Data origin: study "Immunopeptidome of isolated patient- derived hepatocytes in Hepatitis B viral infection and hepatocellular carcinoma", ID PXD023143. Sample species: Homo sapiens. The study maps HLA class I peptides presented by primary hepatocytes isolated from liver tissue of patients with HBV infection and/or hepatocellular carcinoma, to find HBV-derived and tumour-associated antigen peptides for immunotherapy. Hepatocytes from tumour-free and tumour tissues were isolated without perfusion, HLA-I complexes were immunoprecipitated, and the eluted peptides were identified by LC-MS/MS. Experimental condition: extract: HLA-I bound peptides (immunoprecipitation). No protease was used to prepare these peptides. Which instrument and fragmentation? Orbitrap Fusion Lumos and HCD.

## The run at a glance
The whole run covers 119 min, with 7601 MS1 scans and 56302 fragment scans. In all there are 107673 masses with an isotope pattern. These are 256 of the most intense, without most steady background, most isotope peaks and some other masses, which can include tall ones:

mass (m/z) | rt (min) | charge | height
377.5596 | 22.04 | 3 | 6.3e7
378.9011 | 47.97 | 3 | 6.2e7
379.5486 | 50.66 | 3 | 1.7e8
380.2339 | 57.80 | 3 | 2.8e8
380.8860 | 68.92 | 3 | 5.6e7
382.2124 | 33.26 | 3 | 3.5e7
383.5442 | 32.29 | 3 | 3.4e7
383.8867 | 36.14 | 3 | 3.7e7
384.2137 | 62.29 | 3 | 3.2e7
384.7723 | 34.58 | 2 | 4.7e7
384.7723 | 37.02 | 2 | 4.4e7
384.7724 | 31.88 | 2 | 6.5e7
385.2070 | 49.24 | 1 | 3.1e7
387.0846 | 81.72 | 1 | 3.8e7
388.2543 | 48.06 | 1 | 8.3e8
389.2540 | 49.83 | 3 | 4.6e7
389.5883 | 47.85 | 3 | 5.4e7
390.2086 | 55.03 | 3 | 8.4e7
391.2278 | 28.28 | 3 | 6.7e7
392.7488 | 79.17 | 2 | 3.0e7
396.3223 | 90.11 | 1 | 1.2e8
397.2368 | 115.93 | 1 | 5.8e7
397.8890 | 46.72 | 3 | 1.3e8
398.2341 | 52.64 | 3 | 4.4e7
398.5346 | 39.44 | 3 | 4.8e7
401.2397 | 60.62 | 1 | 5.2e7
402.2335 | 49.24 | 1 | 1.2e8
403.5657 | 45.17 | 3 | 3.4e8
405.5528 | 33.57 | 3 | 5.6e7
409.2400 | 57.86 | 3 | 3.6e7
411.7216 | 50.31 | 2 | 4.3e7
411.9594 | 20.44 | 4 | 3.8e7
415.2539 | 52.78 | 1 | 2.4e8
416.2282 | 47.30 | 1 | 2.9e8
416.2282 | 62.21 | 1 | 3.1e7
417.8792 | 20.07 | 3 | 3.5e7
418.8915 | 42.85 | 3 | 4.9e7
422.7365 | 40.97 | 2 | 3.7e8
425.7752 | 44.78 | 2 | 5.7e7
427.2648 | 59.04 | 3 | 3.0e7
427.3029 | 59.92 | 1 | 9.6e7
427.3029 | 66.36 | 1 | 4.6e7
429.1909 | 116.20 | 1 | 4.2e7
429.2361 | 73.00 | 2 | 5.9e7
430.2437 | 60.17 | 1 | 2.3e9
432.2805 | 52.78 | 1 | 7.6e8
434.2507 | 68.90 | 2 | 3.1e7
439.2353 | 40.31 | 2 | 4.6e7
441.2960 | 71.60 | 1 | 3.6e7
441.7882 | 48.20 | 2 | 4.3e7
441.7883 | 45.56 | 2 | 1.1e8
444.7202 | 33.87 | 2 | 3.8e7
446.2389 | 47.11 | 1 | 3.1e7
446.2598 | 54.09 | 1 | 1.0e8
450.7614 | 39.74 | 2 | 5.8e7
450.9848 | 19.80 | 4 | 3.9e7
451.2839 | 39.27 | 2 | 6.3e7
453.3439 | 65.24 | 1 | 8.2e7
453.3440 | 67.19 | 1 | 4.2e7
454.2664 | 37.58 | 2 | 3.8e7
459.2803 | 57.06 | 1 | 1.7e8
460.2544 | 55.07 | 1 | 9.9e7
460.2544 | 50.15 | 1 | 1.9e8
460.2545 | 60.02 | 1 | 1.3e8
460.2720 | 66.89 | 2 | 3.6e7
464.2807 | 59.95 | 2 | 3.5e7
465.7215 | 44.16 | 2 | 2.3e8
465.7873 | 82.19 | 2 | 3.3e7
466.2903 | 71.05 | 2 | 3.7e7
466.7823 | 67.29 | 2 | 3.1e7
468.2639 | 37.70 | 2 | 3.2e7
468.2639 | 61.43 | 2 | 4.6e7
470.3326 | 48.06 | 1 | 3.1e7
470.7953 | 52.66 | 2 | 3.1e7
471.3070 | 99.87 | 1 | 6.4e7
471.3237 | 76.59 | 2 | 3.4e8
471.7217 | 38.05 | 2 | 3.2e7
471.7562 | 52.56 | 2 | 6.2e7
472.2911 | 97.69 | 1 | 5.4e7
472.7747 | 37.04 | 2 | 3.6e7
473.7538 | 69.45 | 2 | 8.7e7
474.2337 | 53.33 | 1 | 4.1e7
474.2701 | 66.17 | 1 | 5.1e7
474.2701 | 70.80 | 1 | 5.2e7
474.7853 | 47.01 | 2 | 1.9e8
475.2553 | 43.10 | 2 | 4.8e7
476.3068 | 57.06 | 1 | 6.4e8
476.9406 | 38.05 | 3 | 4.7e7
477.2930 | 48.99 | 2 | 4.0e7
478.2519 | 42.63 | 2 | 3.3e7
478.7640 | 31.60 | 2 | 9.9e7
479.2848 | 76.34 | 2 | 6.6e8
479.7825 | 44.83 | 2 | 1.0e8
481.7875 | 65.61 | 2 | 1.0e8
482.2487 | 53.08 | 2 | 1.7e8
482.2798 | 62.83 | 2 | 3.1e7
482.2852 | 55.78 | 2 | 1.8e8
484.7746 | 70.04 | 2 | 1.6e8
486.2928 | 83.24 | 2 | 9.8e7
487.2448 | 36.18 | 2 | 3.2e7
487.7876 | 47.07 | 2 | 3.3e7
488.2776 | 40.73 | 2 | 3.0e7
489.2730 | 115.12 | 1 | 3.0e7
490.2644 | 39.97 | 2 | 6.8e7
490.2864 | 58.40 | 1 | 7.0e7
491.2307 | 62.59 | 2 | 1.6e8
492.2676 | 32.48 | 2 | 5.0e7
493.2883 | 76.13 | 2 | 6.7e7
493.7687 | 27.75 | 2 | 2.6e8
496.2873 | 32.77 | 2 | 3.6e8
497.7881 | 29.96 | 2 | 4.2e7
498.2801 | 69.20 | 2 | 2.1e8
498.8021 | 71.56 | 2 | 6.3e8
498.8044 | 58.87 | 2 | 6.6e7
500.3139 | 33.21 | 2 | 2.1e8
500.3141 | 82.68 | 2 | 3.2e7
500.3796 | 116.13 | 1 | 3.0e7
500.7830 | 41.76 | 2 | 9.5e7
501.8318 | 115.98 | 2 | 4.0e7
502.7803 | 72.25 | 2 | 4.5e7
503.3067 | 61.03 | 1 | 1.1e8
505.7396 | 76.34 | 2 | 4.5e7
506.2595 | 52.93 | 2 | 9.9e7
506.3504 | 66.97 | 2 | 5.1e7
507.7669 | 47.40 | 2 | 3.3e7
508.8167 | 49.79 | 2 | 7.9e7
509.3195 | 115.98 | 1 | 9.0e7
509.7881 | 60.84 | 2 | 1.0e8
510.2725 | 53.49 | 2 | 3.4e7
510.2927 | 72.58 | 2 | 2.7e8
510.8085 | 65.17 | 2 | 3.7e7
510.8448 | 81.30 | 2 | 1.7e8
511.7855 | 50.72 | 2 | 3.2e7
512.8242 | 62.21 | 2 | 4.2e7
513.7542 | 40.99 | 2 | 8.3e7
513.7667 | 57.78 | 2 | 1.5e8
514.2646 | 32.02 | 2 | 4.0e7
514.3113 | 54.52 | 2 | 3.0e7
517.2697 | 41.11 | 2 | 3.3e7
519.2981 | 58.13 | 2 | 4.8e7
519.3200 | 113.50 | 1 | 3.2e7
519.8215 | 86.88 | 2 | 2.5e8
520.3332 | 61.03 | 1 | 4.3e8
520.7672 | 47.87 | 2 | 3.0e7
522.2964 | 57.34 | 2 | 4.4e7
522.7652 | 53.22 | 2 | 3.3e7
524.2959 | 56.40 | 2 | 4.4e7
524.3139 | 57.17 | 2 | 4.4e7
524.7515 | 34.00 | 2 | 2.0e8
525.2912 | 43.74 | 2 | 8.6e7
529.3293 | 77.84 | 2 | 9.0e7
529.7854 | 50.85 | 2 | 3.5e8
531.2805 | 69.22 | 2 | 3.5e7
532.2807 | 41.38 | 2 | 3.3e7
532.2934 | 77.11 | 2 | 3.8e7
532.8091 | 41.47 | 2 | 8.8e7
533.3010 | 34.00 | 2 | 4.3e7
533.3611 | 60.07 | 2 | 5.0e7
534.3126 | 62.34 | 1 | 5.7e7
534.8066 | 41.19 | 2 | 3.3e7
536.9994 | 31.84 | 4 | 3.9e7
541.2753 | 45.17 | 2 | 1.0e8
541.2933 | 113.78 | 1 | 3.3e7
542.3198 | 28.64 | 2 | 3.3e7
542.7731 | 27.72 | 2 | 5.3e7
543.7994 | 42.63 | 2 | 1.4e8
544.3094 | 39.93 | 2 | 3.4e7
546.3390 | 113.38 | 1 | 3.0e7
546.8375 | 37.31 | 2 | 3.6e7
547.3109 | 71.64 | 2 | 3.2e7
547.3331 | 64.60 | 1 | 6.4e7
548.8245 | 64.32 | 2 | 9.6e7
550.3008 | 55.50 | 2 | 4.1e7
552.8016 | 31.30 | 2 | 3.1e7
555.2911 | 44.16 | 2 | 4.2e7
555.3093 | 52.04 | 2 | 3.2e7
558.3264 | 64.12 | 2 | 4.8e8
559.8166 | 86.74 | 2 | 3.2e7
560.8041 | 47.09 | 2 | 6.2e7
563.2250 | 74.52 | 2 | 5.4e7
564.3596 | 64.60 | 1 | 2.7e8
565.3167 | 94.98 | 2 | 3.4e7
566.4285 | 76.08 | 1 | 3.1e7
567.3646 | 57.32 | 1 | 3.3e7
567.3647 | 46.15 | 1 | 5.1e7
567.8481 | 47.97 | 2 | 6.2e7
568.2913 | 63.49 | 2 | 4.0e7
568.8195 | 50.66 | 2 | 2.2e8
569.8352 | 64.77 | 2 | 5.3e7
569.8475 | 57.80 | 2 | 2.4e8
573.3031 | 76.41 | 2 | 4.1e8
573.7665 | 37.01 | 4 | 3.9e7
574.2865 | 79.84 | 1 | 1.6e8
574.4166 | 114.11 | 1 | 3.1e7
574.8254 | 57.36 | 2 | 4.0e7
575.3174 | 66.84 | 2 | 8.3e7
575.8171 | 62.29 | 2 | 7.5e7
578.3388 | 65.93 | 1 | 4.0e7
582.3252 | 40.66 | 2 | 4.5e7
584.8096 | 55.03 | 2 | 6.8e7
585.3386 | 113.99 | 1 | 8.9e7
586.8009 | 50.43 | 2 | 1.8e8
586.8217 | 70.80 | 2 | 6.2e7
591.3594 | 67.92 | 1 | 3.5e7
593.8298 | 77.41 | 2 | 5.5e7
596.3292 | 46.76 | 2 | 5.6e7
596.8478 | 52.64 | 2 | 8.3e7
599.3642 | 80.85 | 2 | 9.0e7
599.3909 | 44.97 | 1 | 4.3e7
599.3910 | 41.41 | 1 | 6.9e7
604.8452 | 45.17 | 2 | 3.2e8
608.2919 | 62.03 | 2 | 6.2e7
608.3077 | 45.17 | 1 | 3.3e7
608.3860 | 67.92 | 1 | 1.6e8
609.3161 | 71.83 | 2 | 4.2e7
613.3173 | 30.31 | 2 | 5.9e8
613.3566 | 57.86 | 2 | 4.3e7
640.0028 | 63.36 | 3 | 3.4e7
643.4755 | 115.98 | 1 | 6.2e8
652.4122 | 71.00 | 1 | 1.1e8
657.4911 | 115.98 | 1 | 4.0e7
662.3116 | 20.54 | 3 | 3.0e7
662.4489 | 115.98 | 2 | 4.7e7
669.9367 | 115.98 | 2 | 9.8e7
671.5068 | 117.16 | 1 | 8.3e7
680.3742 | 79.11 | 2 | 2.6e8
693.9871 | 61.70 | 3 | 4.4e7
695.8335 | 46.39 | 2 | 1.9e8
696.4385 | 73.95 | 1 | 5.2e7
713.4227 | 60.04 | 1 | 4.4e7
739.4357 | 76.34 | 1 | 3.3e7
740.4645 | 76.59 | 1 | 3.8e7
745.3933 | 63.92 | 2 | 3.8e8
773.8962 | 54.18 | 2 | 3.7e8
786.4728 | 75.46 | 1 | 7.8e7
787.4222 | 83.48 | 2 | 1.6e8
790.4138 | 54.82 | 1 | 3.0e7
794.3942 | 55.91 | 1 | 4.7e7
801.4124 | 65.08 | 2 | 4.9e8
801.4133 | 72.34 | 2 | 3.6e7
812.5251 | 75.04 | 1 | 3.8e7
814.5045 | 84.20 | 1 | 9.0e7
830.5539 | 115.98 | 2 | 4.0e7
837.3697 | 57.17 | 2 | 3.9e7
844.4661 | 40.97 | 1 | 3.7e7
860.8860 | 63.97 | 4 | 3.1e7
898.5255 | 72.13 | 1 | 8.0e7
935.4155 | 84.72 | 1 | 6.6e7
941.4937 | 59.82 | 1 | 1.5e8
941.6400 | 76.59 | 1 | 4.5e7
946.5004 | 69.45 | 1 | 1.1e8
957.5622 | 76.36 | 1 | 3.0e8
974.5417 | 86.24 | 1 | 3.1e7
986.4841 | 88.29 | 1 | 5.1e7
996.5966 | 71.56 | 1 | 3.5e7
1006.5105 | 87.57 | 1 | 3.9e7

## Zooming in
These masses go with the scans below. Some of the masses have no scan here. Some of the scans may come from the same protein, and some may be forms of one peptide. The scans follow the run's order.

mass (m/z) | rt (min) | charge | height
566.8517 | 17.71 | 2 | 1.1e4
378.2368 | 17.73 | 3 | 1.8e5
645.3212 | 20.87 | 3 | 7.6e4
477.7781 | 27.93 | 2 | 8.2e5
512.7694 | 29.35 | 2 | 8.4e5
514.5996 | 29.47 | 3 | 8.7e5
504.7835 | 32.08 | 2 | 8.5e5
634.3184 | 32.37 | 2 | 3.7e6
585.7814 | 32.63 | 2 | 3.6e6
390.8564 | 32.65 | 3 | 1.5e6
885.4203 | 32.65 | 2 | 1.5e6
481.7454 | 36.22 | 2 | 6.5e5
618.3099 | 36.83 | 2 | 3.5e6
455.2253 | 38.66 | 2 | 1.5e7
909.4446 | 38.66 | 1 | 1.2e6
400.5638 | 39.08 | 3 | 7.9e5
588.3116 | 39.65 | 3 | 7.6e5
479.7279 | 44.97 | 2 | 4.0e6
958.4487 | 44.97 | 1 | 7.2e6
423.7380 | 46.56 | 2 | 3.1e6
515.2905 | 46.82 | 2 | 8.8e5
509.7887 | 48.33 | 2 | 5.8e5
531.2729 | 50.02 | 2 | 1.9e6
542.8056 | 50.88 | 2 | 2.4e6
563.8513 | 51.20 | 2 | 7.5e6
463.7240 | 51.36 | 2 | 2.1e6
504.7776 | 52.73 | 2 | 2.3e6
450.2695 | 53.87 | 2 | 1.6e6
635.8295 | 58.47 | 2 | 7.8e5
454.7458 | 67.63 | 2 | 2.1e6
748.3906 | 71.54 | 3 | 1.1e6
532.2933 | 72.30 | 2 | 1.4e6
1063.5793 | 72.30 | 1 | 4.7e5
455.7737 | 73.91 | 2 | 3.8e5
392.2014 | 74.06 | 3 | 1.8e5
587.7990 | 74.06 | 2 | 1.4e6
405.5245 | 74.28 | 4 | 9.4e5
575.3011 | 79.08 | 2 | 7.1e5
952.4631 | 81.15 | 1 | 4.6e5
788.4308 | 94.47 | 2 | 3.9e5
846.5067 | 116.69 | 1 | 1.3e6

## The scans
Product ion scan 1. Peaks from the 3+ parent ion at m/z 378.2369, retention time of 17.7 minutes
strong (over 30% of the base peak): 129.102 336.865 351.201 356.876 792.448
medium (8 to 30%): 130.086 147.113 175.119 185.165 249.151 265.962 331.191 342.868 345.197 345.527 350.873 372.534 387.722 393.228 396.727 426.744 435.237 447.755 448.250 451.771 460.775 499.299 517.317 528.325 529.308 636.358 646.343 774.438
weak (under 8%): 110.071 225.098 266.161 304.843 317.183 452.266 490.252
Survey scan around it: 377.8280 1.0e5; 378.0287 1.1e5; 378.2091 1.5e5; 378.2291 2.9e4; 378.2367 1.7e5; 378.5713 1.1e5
Assigned peaks:
129.10	y(1)-H2O
792.45	y(7)
185.17	a(2)
460.78	y(8)++
517.32	y(9)++
774.44	y(7)-H2O
147.11	y(1)
499.30	y(4)
387.72	y(7)-H2O++
396.73	y(7)++
636.36	y(5)
451.77	y(8)-H2O++
130.09	y(1)-NH3
452.27	y(8)-NH3++
490.25	int(HSHK)
110.07	imm. H
Interpretation: VLKGVHSHKK (99%)

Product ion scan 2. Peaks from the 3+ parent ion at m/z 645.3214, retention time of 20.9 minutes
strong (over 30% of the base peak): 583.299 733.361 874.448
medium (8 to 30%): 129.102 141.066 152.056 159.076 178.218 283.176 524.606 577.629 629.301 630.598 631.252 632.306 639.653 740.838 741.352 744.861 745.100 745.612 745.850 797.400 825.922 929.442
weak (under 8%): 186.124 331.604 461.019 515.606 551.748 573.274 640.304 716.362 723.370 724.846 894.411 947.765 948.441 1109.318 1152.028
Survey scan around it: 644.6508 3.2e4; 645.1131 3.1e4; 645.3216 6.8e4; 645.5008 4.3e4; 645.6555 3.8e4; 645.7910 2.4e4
Assigned peaks: no assignments
Interpretation: no reliable match

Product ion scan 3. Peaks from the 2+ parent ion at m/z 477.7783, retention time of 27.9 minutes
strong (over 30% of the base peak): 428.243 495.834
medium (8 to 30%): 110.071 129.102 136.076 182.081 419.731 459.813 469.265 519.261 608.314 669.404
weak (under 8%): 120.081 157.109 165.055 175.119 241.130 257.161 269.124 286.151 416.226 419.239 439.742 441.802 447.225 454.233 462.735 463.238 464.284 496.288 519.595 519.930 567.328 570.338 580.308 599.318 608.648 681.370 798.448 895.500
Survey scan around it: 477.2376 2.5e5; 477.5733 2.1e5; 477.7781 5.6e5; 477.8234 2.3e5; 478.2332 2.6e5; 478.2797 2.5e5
Assigned peaks:
469.27	precursor-NH3++
669.40	y(6)
286.15	b(2)
419.24	b(7)++
798.45	y(7)
567.33	b(5)
496.29	b(4)
681.37	b(6)
269.12	b(2)-NH3
257.16	y(2)-NH3
Interpretation: REPIANRV (99%)

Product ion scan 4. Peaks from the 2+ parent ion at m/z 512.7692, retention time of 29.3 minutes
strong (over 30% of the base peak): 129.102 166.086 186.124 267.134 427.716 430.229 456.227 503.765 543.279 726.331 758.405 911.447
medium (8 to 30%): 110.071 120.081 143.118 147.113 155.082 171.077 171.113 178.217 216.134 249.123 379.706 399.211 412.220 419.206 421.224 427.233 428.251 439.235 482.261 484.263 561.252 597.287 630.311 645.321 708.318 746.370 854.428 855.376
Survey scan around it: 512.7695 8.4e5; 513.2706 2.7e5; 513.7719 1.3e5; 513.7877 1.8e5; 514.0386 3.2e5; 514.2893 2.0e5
Assigned peaks:
430.23	b(8)++
758.41	b(7)
456.23	y(8)++
267.13	y(2)
911.45	y(8)
427.72	y(7)++
166.09	y(1)
726.33	y(6)
186.12	int(GK)
543.28	b(5)
503.77	precursor-H2O++
597.29	y(5)
630.31	b(6)
482.26	y(4)
428.25	b(4)
120.08	imm. F
421.22	b(8)-H2O++
216.13	int(SK)
379.71	b(7)++
854.43	y(7)
249.12	y(2)-H2O
708.32	y(6)-H2O
143.12	a(2)
171.11	b(2)
419.21	y(7)-NH3++
Interpretation: LGKEDSKTF (99%)

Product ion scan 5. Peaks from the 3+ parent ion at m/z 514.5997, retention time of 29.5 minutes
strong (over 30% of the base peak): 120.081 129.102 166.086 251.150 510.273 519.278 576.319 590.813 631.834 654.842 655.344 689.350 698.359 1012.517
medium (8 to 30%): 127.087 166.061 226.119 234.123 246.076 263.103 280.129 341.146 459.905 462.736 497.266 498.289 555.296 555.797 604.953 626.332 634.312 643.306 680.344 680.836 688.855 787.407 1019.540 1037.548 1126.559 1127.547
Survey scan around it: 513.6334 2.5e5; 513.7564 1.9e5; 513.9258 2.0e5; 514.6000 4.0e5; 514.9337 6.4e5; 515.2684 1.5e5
Assigned peaks:
519.28	b(9)++
120.08	imm. F
251.15	b(2)
631.83	b(11)++
166.09	y(1)
510.27	b(9)-H2O++
226.12	int(PQ)
263.10	y(2)-NH3
688.86	b(12)++
1019.54	b(9)-H2O
280.13	y(2)
1037.55	b(9)
680.34	b(12)-NH3++
Interpretation: LHKDNRTATPQNF (90%)

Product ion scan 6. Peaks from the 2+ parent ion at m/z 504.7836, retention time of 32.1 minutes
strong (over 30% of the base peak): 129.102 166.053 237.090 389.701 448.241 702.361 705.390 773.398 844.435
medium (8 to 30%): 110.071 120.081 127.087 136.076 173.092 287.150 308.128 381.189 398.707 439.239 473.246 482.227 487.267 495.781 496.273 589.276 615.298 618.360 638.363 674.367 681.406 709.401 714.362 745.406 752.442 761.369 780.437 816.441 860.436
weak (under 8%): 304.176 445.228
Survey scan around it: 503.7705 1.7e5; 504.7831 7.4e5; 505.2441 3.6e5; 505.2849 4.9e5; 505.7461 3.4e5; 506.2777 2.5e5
Assigned peaks:
705.39	y(7)
389.70	b(7)++
761.37	b(7)-NH3
120.08	imm. F
287.15	b(2)-NH3
496.27	precursor-NH3++
495.78	precursor-H2O++
439.24	b(8)++
381.19	b(7)-NH3++
860.44	b(8)-NH3
618.36	y(6)
304.18	b(2)
Interpretation: FRSGSSRVL (99%)

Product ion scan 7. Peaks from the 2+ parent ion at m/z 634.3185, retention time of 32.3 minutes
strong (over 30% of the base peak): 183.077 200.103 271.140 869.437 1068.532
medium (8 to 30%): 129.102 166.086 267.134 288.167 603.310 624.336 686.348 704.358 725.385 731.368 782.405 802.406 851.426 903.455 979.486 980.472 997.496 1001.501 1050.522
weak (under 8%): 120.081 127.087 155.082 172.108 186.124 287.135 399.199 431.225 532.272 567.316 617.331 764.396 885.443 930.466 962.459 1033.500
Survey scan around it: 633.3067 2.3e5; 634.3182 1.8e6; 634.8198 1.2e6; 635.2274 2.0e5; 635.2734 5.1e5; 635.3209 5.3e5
Assigned peaks:
200.10	b(2)
869.44	y(9)
1068.53	y(11)
183.08	b(2)-NH3
271.14	b(3)
782.41	y(8)
267.13	y(2)
980.47	y(10)-NH3
997.50	y(10)
624.34	y(6)
166.09	y(1)
1001.50	b(11)
851.43	y(9)-H2O
1050.52	y(11)-H2O
725.39	y(7)
979.49	y(10)-H2O
186.12	int(GK)
399.20	b(4)
764.40	y(8)-H2O
567.32	y(5)
172.11	a(2)
930.47	b(10)
120.08	imm. F
287.14	int(AQS)
Interpretation: AQAQSGTGKTATF (99%)

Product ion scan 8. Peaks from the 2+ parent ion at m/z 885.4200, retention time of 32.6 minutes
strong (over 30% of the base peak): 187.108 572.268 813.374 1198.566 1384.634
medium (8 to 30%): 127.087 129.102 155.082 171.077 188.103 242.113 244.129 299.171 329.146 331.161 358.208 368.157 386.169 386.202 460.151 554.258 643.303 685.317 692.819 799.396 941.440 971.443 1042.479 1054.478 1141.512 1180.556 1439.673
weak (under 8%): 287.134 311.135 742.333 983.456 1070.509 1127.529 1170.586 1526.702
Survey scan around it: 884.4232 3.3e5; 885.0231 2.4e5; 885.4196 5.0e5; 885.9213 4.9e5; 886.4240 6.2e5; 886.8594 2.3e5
Assigned peaks:
187.11	y(2)
813.37	y(10)
244.13	b(3)
155.08	b(2)-H2O
331.16	b(4)
1439.67	y(18)
1526.70	b(19)
287.13	int(AASG)
742.33	y(9)
Interpretation: TAASASASAPAAAAASGDPGPA (90%)

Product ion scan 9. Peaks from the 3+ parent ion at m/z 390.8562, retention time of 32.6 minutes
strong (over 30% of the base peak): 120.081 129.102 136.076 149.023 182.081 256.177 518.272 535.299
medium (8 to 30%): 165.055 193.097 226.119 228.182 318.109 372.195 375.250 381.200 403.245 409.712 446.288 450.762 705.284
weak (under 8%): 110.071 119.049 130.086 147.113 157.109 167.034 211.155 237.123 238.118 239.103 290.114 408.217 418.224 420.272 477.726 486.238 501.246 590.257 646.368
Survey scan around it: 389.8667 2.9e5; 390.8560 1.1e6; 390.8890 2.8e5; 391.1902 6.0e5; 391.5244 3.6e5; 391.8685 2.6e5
Assigned peaks:
136.08	imm. Y
518.27	b(4)
256.18	b(2)
120.08	b(2)-NH3++
182.08	y(1)
403.25	b(3)
228.18	a(2)
372.20	b(6)-H2O++
375.25	a(3)
409.71	b(7)++
381.20	b(6)++
501.25	b(4)-NH3
239.10	y(2)
486.24	b(9)-H2O++
646.37	b(5)
Interpretation: RVFDKDGNGY (99%)

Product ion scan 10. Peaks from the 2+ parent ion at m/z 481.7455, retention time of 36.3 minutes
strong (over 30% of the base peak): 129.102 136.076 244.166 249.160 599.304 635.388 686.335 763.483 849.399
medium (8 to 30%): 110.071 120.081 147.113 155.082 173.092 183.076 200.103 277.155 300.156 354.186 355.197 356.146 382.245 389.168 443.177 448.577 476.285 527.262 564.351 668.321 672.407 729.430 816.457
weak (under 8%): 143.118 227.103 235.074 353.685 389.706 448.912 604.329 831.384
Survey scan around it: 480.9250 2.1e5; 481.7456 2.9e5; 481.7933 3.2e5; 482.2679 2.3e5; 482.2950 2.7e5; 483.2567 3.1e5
Assigned peaks:
686.34	y(6)
249.16	a(2)
129.10	y(1)-H2O
136.08	imm. Y
599.30	y(5)
244.17	y(2)
849.40	y(7)
277.16	b(2)
443.18	int(SPEE)
355.20	y(3)-H2O
147.11	y(1)
300.16	y(5)++
356.15	int(PEE)
668.32	y(6)-H2O
831.38	y(7)-H2O
227.10	int(PE)
Interpretation: LYSPEEPK (95%)

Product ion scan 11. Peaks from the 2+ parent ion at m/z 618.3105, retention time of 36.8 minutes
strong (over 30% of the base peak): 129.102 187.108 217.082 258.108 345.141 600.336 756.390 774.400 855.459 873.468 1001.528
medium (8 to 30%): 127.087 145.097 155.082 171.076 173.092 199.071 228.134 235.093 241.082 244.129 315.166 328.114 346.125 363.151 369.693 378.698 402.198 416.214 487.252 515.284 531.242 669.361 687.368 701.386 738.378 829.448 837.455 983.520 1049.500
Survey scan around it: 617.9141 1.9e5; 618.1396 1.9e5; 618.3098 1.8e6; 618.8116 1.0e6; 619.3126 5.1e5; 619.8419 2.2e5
Assigned peaks:
217.08	y(2)-H2O
774.40	b(8)
873.47	b(9)
345.14	y(3)-H2O
600.34	b(6)
756.39	b(8)-H2O
187.11	int(SV)
258.11	int(QE)
1001.53	b(10)
855.46	b(9)-H2O
687.37	b(7)
363.15	y(3)
228.13	int(VQ)
487.25	b(5)
378.70	b(8)-H2O++
244.13	int(KD)
145.10	a(2)
235.09	y(2)
155.08	b(2)-H2O
315.17	int(AKD)
416.21	b(4)
173.09	b(2)
402.20	int(SSVQ)
531.24	y(5)-H2O
346.13	y(3)-NH3
669.36	b(7)-H2O
983.52	b(10)-H2O
Interpretation: TAKDALSSVQES (99%)

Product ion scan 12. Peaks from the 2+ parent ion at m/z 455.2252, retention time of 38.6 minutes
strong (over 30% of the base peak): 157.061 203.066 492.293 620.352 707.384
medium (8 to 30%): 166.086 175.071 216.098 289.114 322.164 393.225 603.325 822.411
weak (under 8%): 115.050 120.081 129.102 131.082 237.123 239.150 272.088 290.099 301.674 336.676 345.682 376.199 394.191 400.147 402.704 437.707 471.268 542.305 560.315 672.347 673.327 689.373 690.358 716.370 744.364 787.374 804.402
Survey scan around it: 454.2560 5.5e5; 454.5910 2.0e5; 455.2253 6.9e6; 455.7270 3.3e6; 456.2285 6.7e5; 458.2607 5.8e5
Assigned peaks:
707.38	y(6)
492.29	y(4)
203.07	b(2)
620.35	y(5)
393.23	y(3)
175.07	a(2)
603.33	y(5)-NH3
822.41	y(7)
216.10	int(SQ)
166.09	y(1)
120.08	imm. F
690.36	y(6)-NH3
345.68	y(6)-NH3++
673.33	b(6)
272.09	b(3)-H2O
400.15	b(4)-H2O
471.27	int(SQVR)
237.12	y(2)
290.10	b(3)
402.70	y(7)-H2O++
689.37	y(6)-H2O
804.40	y(7)-H2O
376.20	y(3)-NH3
744.36	b(7)
716.37	a(7)
Interpretation: SDSQVRAF (99%)

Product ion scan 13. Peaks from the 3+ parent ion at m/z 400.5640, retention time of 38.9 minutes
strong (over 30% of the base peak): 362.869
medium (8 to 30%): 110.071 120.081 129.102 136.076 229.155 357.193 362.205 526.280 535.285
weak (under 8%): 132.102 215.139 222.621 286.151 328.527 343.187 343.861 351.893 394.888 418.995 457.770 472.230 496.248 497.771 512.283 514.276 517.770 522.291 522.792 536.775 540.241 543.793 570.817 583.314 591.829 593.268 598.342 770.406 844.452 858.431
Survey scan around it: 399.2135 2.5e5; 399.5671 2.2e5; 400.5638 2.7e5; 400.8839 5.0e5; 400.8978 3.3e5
Assigned peaks:
526.28	b(8)-NH3++
362.21	b(5)-H2O++
472.23	b(3)
457.77	y(7)++
394.89	precursor-NH3+++
286.15	b(2)
522.79	y(8)++ isotope
522.29	y(8)++
497.77	b(7)-NH3++
598.34	y(5)-NH3
132.10	y(1)
Interpretation: REWLRRNGL (99%)

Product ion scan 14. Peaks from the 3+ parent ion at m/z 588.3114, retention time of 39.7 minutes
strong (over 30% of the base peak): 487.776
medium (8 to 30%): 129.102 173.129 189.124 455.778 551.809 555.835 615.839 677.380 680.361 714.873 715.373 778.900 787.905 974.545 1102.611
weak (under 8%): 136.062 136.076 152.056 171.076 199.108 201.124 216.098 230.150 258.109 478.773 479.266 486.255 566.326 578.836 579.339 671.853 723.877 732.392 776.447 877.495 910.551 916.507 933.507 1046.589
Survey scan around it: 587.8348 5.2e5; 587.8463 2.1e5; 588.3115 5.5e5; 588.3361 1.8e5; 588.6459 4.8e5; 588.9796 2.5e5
Assigned peaks:
680.36	b(13)++
615.84	b(12)++
787.91	b(15)++
1102.61	b(11)
189.12	y(2)
714.87	b(14)-H2O++
715.37	b(14)-H2O++ isotope
778.90	b(15)-H2O++
551.81	b(11)++
723.88	b(14)++
230.15	b(2)
916.51	b(9)
671.85	b(13)-NH3++
Interpretation: TKTAKDALSSVQESQVA (90%)

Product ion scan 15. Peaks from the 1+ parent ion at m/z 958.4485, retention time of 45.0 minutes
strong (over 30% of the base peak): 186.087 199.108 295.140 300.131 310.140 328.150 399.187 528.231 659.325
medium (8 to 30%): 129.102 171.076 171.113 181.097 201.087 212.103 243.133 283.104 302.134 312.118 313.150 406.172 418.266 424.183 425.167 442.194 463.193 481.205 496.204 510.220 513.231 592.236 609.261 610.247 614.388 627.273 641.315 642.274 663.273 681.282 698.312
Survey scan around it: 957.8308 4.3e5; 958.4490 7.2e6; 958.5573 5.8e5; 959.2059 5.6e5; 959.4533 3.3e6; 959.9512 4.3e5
Assigned peaks:
659.33	y(6)
328.15	int(PTE)
528.23	int(PTEAE)
310.14	int(PTE-H2O)
399.19	int(PTEA)
186.09	b(2)
300.13	b(3)
295.14	int(NPT-H2O)
641.32	y(6)-H2O
698.31	b(7)
610.25	b(6)-NH3
681.28	b(7)-NH3
442.19	int(NPTE)
609.26	b(6)-H2O
627.27	b(6)
313.15	int(NPT)
302.13	int(TEA)
243.13	y(2)-H2O
481.21	b(5)-NH3
Interpretation: GQNPTEAEL (99%)

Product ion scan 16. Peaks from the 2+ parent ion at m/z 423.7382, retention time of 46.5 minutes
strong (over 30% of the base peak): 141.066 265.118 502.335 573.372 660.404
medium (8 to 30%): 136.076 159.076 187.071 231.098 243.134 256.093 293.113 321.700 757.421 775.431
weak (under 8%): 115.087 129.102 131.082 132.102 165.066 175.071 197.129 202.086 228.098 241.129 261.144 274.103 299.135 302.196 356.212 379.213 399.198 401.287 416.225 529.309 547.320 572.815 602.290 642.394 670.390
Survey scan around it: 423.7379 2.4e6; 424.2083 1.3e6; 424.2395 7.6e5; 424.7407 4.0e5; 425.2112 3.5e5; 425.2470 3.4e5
Assigned peaks:
660.40	y(6)
502.34	y(4)
573.37	y(5)
187.07	b(2)
775.43	y(7)
159.08	a(2)
757.42	y(7)-H2O
256.09	b(3)-H2O
321.70	y(6)-H2O++
401.29	y(3)
132.10	y(1)
416.23	int(SATR)
642.39	y(6)-H2O
379.21	y(7)-H2O++
274.10	b(3)
602.29	b(6)
Interpretation: ADSATRLL (99%)

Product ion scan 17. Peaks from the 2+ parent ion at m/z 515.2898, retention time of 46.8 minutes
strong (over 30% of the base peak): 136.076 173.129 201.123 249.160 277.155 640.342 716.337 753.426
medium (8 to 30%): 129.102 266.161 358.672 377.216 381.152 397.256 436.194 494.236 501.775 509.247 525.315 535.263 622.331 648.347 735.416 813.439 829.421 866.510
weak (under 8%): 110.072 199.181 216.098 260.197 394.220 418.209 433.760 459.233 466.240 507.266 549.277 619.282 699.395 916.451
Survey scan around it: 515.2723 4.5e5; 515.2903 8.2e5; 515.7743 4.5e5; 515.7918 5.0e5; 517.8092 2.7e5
Assigned peaks:
249.16	a(2)
753.43	y(7)
136.08	imm. Y
640.34	y(6)
277.16	b(2)
622.33	y(6)-H2O
525.32	y(5)
866.51	y(8)
735.42	y(7)-H2O
397.26	y(3)
381.15	int(DGAH)
266.16	int(HK)
377.22	y(7)++
394.22	int(GAHK)
110.07	imm. H
260.20	y(2)
433.76	y(8)++
Interpretation: YLIDGAHKI (99%)

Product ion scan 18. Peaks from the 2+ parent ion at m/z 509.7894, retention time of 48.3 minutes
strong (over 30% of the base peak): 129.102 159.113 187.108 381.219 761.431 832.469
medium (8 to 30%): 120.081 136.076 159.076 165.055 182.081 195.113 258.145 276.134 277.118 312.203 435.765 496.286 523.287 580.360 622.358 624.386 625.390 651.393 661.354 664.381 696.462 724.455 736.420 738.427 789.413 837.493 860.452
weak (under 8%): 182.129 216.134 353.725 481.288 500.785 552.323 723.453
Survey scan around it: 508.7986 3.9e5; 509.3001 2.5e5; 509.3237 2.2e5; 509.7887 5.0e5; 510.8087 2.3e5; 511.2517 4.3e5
Assigned peaks:
761.43	y(6)
832.47	y(7)
159.11	a(2)
187.11	b(2)
381.22	y(6)++
182.08	y(1)
136.08	imm. Y
837.49	b(8)
664.38	y(5)
258.15	b(3)
738.43	b(7)
580.36	int(PNRIV)
500.79	precursor-H2O++
481.29	int(PNRI)
Interpretation: SVAPNRIVY (95%)

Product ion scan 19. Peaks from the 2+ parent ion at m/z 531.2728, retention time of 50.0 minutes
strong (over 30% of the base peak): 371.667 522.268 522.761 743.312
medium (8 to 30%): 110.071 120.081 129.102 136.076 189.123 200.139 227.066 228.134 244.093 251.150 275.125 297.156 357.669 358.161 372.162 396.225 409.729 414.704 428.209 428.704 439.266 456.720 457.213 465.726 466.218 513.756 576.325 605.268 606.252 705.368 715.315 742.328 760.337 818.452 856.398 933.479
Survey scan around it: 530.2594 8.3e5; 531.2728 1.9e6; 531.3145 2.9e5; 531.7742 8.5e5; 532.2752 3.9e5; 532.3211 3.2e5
Assigned peaks:
522.76	precursor-NH3++
522.27	precursor-H2O++
743.31	b(6)-NH3
371.67	b(6)-H2O++
457.21	b(8)-NH3++
576.33	y(5)
439.27	y(4)
189.12	y(2)
605.27	b(5)-H2O
818.45	y(7)
110.07	imm. H
606.25	b(5)-NH3
428.21	b(7)-H2O++
372.16	b(6)-NH3++
244.09	b(2)
856.40	b(7)-NH3
742.33	b(6)-H2O
456.72	b(8)-H2O++
705.37	y(6)
465.73	b(8)++
358.16	int(DLE)
933.48	y(8)
428.70	b(7)-NH3++
760.34	b(6)
409.73	y(7)++
251.15	int(HL)
275.13	int(HH)
227.07	b(2)-NH3
Interpretation: QDLEHHLGL (99%)

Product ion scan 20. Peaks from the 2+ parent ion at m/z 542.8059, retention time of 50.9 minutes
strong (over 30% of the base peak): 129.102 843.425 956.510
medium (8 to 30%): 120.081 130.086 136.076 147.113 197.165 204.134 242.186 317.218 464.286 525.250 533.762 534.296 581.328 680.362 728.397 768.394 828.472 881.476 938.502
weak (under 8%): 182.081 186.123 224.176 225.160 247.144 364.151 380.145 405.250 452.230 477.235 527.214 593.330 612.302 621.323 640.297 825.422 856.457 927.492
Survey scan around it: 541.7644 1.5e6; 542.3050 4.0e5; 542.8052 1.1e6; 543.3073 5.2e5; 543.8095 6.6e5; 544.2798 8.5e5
Assigned peaks:
843.43	y(7)
129.10	y(1)-H2O
956.51	y(8)
204.13	y(2)
680.36	y(6)
534.30	precursor-NH3++
147.11	y(1)
120.08	imm. F
317.22	y(3)
938.50	b(8)
768.39	b(6)
464.29	y(4)
881.48	b(7)
136.08	imm. Y
242.19	b(2)
130.09	y(1)-NH3
593.33	y(5)
527.21	int(YSEF)
825.42	y(7)-H2O
225.16	b(2)-NH3
224.18	b(2)-H2O
186.12	y(2)-H2O
380.15	int(YSE)
364.15	int(SEF)
477.24	int(SEFL)
621.32	b(5)
405.25	b(3)
Interpretation: KLYSEFLGK (99%)

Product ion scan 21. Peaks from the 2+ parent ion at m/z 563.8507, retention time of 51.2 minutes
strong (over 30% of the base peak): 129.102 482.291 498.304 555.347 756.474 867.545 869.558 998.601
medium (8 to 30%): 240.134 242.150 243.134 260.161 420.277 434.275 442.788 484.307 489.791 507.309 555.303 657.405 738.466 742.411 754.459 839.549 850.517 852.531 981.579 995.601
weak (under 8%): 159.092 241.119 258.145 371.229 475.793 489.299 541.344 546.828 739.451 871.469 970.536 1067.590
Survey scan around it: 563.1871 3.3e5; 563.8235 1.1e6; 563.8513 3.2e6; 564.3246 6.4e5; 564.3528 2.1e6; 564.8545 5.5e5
Assigned peaks:
998.60	y(8)
869.56	y(7)
498.30	b(8)++
756.47	y(6)
867.55	b(7)
489.79	b(8)-NH3++
240.13	b(2)-H2O
657.41	y(5)
242.15	y(2)-H2O
243.13	y(2)-NH3
434.28	b(7)++
981.58	y(8)-NH3
839.55	a(7)
850.52	b(7)-NH3
260.16	y(2)
754.46	b(6)
852.53	y(7)-NH3
995.60	b(8)
739.45	y(6)-NH3
241.12	b(2)-NH3
258.15	b(2)
489.30	b(8)-H2O++
371.23	b(3)
Interpretation: KELVRQLQL (99%)

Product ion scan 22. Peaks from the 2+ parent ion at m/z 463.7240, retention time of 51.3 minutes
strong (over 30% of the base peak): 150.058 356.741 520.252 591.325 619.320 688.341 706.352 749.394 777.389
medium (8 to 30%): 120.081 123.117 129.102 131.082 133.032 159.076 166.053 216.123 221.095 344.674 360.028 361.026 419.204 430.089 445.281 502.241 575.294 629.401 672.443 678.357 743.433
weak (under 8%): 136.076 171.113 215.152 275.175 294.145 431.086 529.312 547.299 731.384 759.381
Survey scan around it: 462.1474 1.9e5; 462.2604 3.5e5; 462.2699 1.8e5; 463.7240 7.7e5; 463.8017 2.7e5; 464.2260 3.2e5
Assigned peaks:
150.06	y(1)
749.39	a(7)
688.34	b(6)-H2O
706.35	b(6)
777.39	b(7)
520.25	b(4)
619.32	b(5)
591.33	a(5)
221.10	y(2)
678.36	a(6)
344.67	b(6)-H2O++
131.08	int(SA-CO)
159.08	int(SA)
502.24	b(4)-H2O
419.20	b(3)
120.08	imm. F
759.38	b(7)-H2O
Interpretation: RDFTVSAM (98%)

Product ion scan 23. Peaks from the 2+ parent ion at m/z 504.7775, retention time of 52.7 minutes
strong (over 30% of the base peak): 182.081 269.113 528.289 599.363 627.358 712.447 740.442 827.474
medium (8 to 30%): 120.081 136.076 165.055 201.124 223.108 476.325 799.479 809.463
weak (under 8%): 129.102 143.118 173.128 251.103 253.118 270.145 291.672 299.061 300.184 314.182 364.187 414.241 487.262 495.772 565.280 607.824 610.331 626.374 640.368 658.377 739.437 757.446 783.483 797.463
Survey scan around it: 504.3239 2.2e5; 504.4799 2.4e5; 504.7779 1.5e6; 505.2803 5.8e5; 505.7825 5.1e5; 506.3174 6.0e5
Assigned peaks:
627.36	b(6)
740.44	b(7)
182.08	y(1)
269.11	y(2)
528.29	b(5)
712.45	a(7)
599.36	a(6)
827.47	b(8)
136.08	imm. Y
799.48	a(8)
809.46	b(8)-H2O
201.12	int(LS)
251.10	y(2)-H2O
495.77	precursor-H2O++
173.13	int(LS-CO)
364.19	y(3)-H2O
314.18	b(6)++
610.33	b(6)-NH3
Interpretation: RLSGNVLSY (99%)

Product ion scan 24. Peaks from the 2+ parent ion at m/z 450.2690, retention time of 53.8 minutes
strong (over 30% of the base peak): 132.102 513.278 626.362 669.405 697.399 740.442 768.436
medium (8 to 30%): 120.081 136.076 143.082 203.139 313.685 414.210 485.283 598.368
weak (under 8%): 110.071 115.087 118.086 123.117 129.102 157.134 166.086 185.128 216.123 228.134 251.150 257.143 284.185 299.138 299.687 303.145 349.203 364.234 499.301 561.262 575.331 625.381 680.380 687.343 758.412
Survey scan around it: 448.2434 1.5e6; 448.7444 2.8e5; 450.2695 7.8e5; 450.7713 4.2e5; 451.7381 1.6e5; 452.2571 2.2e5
Assigned peaks:
697.40	b(6)
513.28	b(4)
626.36	b(5)
768.44	b(7)
132.10	y(1)
740.44	a(7)
669.41	a(6)
203.14	y(2)
598.37	a(5)
414.21	b(3)
485.28	a(4)
313.69	b(5)++
143.08	int(AA)
115.09	int(AA-CO)
349.20	b(6)++
257.14	b(4)++
228.13	int(QV)
185.13	y(2)-H2O
Interpretation: REQVIAAL (50%); alternatively GREAVLAAL (40%); alternatively RVEQIAAI (5%)
More than one peptide fits the precursor and some of the fragments.

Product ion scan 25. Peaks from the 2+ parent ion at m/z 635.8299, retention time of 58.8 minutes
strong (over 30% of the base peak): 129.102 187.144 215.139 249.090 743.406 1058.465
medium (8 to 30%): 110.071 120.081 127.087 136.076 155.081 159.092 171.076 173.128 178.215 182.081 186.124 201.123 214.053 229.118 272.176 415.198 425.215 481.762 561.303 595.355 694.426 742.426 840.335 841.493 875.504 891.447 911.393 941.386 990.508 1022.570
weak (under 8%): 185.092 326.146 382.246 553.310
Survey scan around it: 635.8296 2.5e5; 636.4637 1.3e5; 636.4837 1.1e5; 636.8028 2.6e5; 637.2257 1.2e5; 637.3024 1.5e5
Assigned peaks:
249.09	b(2)
120.08	imm. F
136.08	imm. Y
875.50	y(8)
990.51	b(9)
182.08	y(1)
1022.57	y(9)
891.45	b(8)
185.09	b(2)-CH4SO
Interpretation: TM(ox)FPVGKNVVY (99%)

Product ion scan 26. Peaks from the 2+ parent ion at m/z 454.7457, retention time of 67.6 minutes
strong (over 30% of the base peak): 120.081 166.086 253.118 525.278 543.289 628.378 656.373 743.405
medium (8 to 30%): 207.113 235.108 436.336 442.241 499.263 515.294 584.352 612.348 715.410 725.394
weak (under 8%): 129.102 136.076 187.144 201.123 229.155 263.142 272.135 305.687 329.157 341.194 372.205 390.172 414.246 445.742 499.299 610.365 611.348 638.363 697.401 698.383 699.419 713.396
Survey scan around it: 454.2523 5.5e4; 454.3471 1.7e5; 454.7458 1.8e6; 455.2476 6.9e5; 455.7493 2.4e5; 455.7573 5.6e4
Assigned peaks:
166.09	y(1)
628.38	a(6)
253.12	y(2)
543.29	b(5)
656.37	b(6)
120.08	imm. F
743.41	b(7)
525.28	b(5)-H2O
715.41	a(7)
725.39	b(7)-H2O
442.24	b(4)
515.29	a(5)
235.11	y(2)-H2O
414.25	a(4)
201.12	int(IS)
372.21	b(7)++
638.36	b(6)-H2O
263.14	b(5)-H2O++
329.16	b(3)
445.74	precursor-H2O++
272.14	b(2)
Interpretation: RDGLTISF (99%)

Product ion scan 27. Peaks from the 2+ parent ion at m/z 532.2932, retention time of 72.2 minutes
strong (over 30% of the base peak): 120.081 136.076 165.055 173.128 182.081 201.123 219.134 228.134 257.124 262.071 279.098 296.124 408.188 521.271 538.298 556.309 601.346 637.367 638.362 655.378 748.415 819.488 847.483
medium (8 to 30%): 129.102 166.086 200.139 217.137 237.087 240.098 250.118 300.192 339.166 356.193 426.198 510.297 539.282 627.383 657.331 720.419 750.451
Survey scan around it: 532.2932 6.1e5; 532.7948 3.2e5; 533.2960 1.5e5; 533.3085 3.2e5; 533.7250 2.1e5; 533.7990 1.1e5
Assigned peaks:
655.38	b(6)
296.12	y(2)
136.08	imm. Y
279.10	y(2)-NH3
182.08	y(1)
637.37	b(6)-H2O
538.30	b(5)-H2O
556.31	b(5)
228.13	int(QV)
257.12	b(2)
173.13	int(SL-CO)
201.12	int(SL)
539.28	b(5)-NH3
339.17	b(3)-NH3
356.19	b(3)
200.14	int(QV-CO)
240.10	b(2)-NH3
750.45	b(7)-H2O
426.20	b(4)-NH3
300.19	int(VSL)
627.38	a(6)
Interpretation: QQVSLVINY (99%)

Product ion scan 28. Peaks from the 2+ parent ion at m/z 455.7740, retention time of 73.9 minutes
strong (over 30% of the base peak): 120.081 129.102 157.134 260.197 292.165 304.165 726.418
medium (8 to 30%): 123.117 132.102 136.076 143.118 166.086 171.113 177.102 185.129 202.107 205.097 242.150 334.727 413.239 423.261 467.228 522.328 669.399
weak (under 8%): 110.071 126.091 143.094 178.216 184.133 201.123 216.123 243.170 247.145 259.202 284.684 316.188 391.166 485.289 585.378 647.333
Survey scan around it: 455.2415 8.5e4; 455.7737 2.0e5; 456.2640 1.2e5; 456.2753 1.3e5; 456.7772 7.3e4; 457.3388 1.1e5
Assigned peaks:
157.13	a(2)
726.42	y(6)
304.17	int(GFV)
260.20	y(2)
292.17	int(YK)
120.08	imm. F
185.13	b(2)
423.26	y(3)
136.08	imm. Y
522.33	y(4)
242.15	b(3)
205.10	int(GF)
467.23	int(GFVY)
132.10	y(1)
171.11	int(LG)
177.10	int(GF-CO)
143.12	int(LG-CO)
669.40	y(5)
247.15	int(FV)
243.17	y(2)-NH3
Interpretation: ALGFVYKL (95%)

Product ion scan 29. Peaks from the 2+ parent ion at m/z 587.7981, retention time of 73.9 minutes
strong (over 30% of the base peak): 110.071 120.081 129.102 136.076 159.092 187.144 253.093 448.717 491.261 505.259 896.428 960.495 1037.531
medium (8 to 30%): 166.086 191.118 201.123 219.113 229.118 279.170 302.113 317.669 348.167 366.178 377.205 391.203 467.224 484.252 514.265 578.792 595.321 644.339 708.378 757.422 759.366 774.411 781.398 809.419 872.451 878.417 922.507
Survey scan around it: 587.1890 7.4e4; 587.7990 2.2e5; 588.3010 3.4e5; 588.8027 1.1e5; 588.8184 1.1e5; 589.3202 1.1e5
Assigned peaks:
110.07	imm. H
253.09	b(2)
448.72	b(7)++
505.26	b(8)++
120.08	imm. F
159.09	imm. W
896.43	b(7)
1037.53	y(8)
201.12	int(DL-CO)
595.32	b(5)
279.17	y(2)
166.09	y(1)
366.18	b(3)
922.51	y(7)
467.22	b(4)
229.12	int(DL)
878.42	b(7)-H2O
348.17	b(3)-H2O
391.20	b(6)++
781.40	b(6)
809.42	y(6)
302.11	int(WD)
578.79	precursor-H2O++
708.38	y(5)
Interpretation: HDLTKWDLF (99%)

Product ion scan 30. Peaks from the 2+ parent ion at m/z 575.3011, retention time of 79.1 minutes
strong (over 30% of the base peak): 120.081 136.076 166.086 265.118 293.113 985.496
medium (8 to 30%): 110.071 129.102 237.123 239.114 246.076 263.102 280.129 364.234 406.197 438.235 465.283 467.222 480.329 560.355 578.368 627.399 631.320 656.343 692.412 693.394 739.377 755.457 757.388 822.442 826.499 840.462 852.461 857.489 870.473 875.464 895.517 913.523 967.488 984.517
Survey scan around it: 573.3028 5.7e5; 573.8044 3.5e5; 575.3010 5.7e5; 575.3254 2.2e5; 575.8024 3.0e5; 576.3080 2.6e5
Assigned peaks:
120.08	imm. F
136.08	imm. Y
265.12	a(2)
166.09	y(1)
293.11	b(2)
857.49	y(7)
757.39	b(6)
465.28	int(LLHT)
263.10	y(2)-NH3
280.13	y(2)
984.52	b(8)
631.32	y(5)
739.38	b(6)-H2O
852.46	b(7)-H2O
364.23	int(LLH)
110.07	imm. H
656.34	b(5)
406.20	b(3)
967.49	b(8)-NH3
840.46	y(7)-NH3
870.47	b(7)
239.11	int(HT)
Interpretation: YELLHTLNF (99%)
Probable second peptide in the scan: RLPLFQASAF [z=2] - y(2) 237.12, b(4) 480.33, b(5) 627.40, b(6) 755.46, b(7) 826.50, b(8) 913.52

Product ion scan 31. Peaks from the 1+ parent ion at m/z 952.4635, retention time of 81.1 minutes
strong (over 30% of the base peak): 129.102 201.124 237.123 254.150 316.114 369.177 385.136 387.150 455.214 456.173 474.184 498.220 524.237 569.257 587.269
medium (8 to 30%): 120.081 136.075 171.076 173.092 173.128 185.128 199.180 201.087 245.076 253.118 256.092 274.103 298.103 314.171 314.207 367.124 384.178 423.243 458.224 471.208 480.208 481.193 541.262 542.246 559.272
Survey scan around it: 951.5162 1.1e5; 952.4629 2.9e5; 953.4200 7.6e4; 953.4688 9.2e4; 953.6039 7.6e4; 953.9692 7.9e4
Assigned peaks:
316.11	b(3)
569.26	b(6)-H2O
474.18	b(5)
387.15	b(4)
456.17	b(5)-H2O
587.27	b(6)
559.27	a(6)
274.10	int(DAS)
120.08	imm. F
201.09	b(2)
256.09	int(DAS-H2O)
253.12	y(2)
314.21	int(SLL)
173.09	a(2)
Interpretation: AEDASLLSF (99%)

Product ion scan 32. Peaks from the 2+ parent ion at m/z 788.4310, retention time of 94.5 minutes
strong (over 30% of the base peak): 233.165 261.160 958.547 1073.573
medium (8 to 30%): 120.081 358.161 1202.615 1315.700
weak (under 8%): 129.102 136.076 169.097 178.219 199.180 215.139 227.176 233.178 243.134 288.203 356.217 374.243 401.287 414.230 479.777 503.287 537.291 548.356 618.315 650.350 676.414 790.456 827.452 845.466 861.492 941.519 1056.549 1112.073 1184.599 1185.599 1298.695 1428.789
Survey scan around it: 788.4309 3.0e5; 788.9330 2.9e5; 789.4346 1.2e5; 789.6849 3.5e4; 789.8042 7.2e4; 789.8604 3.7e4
Assigned peaks:
958.55	y(8)
261.16	b(2)
233.17	a(2)
1073.57	y(9)
1202.62	y(10)
1315.70	y(11)
120.08	imm. F
358.16	int(LED)
790.46	y(6)
479.78	y(8)++
215.14	int(LE-CO)
243.13	int(LE)
374.24	b(3)
861.49	y(7)
288.20	y(2)
548.36	y(4)
941.52	y(8)-NH3
227.18	int(LL)
537.29	y(9)++
676.41	y(5)
1185.60	y(10)-NH3
1184.60	y(10)-H2O
618.32	b(5)
401.29	y(3)
199.18	int(LL-CO)
503.29	b(4)
1428.79	y(12)
356.22	int(LLE)
169.10	int(PA)
1056.55	y(9)-NH3
Interpretation: FLLEDPANQFLRL (99%)

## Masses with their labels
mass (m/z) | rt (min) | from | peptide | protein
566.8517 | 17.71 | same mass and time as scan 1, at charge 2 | VLKGVHSHKK | RPL23A
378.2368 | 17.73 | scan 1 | VLKGVHSHKK | RPL23A
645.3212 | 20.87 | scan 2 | unassigned | -
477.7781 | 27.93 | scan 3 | REPIANRV | NADK2
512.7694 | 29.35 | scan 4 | LGKEDSKTF | RCN1
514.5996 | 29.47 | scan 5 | LHKDNRTATPQNF | ACSM3
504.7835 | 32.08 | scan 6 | FRSGSSRVL | EIF4A1 (or a close relative)
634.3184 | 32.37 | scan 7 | AQAQSGTGKTATF | EIF4A1 (or a close relative)
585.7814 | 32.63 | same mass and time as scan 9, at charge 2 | RVFDKDGNGY | CALM1
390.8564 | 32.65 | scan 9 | RVFDKDGNGY | CALM1
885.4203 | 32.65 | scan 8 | TAASASASAPAAAAASGDPGPA | KDM3B
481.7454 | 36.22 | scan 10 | LYSPEEPK | NADK2
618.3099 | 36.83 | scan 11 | TAKDALSSVQES | APOC3
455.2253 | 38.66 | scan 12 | SDSQVRAF | STAG1 (or a close relative)
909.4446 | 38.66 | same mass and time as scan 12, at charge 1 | SDSQVRAF | STAG1 (or a close relative)
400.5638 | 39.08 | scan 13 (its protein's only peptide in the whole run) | REWLRRNGL | ATP7B (rests on one peptide)
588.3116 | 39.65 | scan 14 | TKTAKDALSSVQESQVA | APOC3
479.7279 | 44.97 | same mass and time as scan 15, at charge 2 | GQNPTEAEL | CALM1 (or a close relative)
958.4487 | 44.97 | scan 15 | GQNPTEAEL | CALM1 (or a close relative)
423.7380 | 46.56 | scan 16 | ADSATRLL | STOM
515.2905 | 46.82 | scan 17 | YLIDGAHKI | GSTM5 (or a close relative)
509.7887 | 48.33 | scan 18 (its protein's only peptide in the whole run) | SVAPNRIVY | CADPS2 (rests on one peptide)
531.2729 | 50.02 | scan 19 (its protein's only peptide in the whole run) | QDLEHHLGL | RABGAP1 (rests on one peptide)
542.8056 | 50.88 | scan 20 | KLYSEFLGK | GSTM5 (or a close relative)
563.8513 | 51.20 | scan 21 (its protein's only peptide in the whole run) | KELVRQLQL | LRRC47 (rests on one peptide)
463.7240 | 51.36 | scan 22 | RDFTVSAM | EIF4A1
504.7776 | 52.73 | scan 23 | RLSGNVLSY | C7
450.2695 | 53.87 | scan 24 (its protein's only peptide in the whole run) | REQVIAAL (only a guess) | RAD23B, if the peptide is right (rests on one peptide)
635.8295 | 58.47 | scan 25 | TM(ox)FPVGKNVVY | C7
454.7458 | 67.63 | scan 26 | RDGLTISF | USP9X (or a close relative)
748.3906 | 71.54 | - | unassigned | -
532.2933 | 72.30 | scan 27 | QQVSLVINY | EIF4A1 (or a close relative)
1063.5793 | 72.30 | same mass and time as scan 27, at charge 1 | QQVSLVINY | EIF4A1 (or a close relative)
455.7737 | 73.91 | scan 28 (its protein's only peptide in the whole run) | ALGFVYKL | IFIT5 (rests on one peptide)
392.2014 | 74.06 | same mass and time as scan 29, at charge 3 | HDLTKWDLF | STAG1
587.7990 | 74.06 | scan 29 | HDLTKWDLF | STAG1
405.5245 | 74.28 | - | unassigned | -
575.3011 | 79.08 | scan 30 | YELLHTLNF | ATP11C
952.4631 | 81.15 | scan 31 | AEDASLLSF | APOC3
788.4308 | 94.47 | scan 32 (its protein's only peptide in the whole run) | FLLEDPANQFLRL | C3orf85 (rests on one peptide)
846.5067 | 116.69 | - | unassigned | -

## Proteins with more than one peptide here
- Scans 3 and 10: 2 peptides of NAD kinase 2, mitochondrial (NADK2, Q4G0N4). These scans cover residues 365-372 and 378-385 of its 442 residues.
- Scans 6, 7, 22 and 27: 4 peptides of Eukaryotic initiation factor 4A-I (EIF4A1, P60842). These scans cover residues 74-86, 295-302, 318-326 and 339-347 of its 406 residues. 3 of the peptides could also come from a close relative.
- Scans 9 and 15: 2 peptides of Calmodulin-1 (CALM1, P0DP23). These scans cover residues 41-49 and 91-100 of its 149 residues. 1 of the peptides could also come from a close relative.
- Scans 11, 14 and 31: 3 peptides of Apolipoprotein C-III (APOC3, P02656). These scans cover residues 23-31 and 40-56 of its 99 residues.
- Scans 12 and 29: 2 peptides of Cohesin subunit SA-1 (STAG1, Q8WVM7). These scans cover residues 211-218 and 705-713 of its 1258 residues. 1 of the peptides could also come from a close relative.
- Scans 17 and 20: 2 peptides of Glutathione S-transferase Mu 5 (GSTM5, P46439). These scans cover residues 62-70 and 136-144 of its 218 residues. Each could also come from a close relative.
- Scans 23 and 25: 2 peptides of Complement component C7 (C7, P10643). These scans cover residues 178-186 and 587-597 of its 843 residues.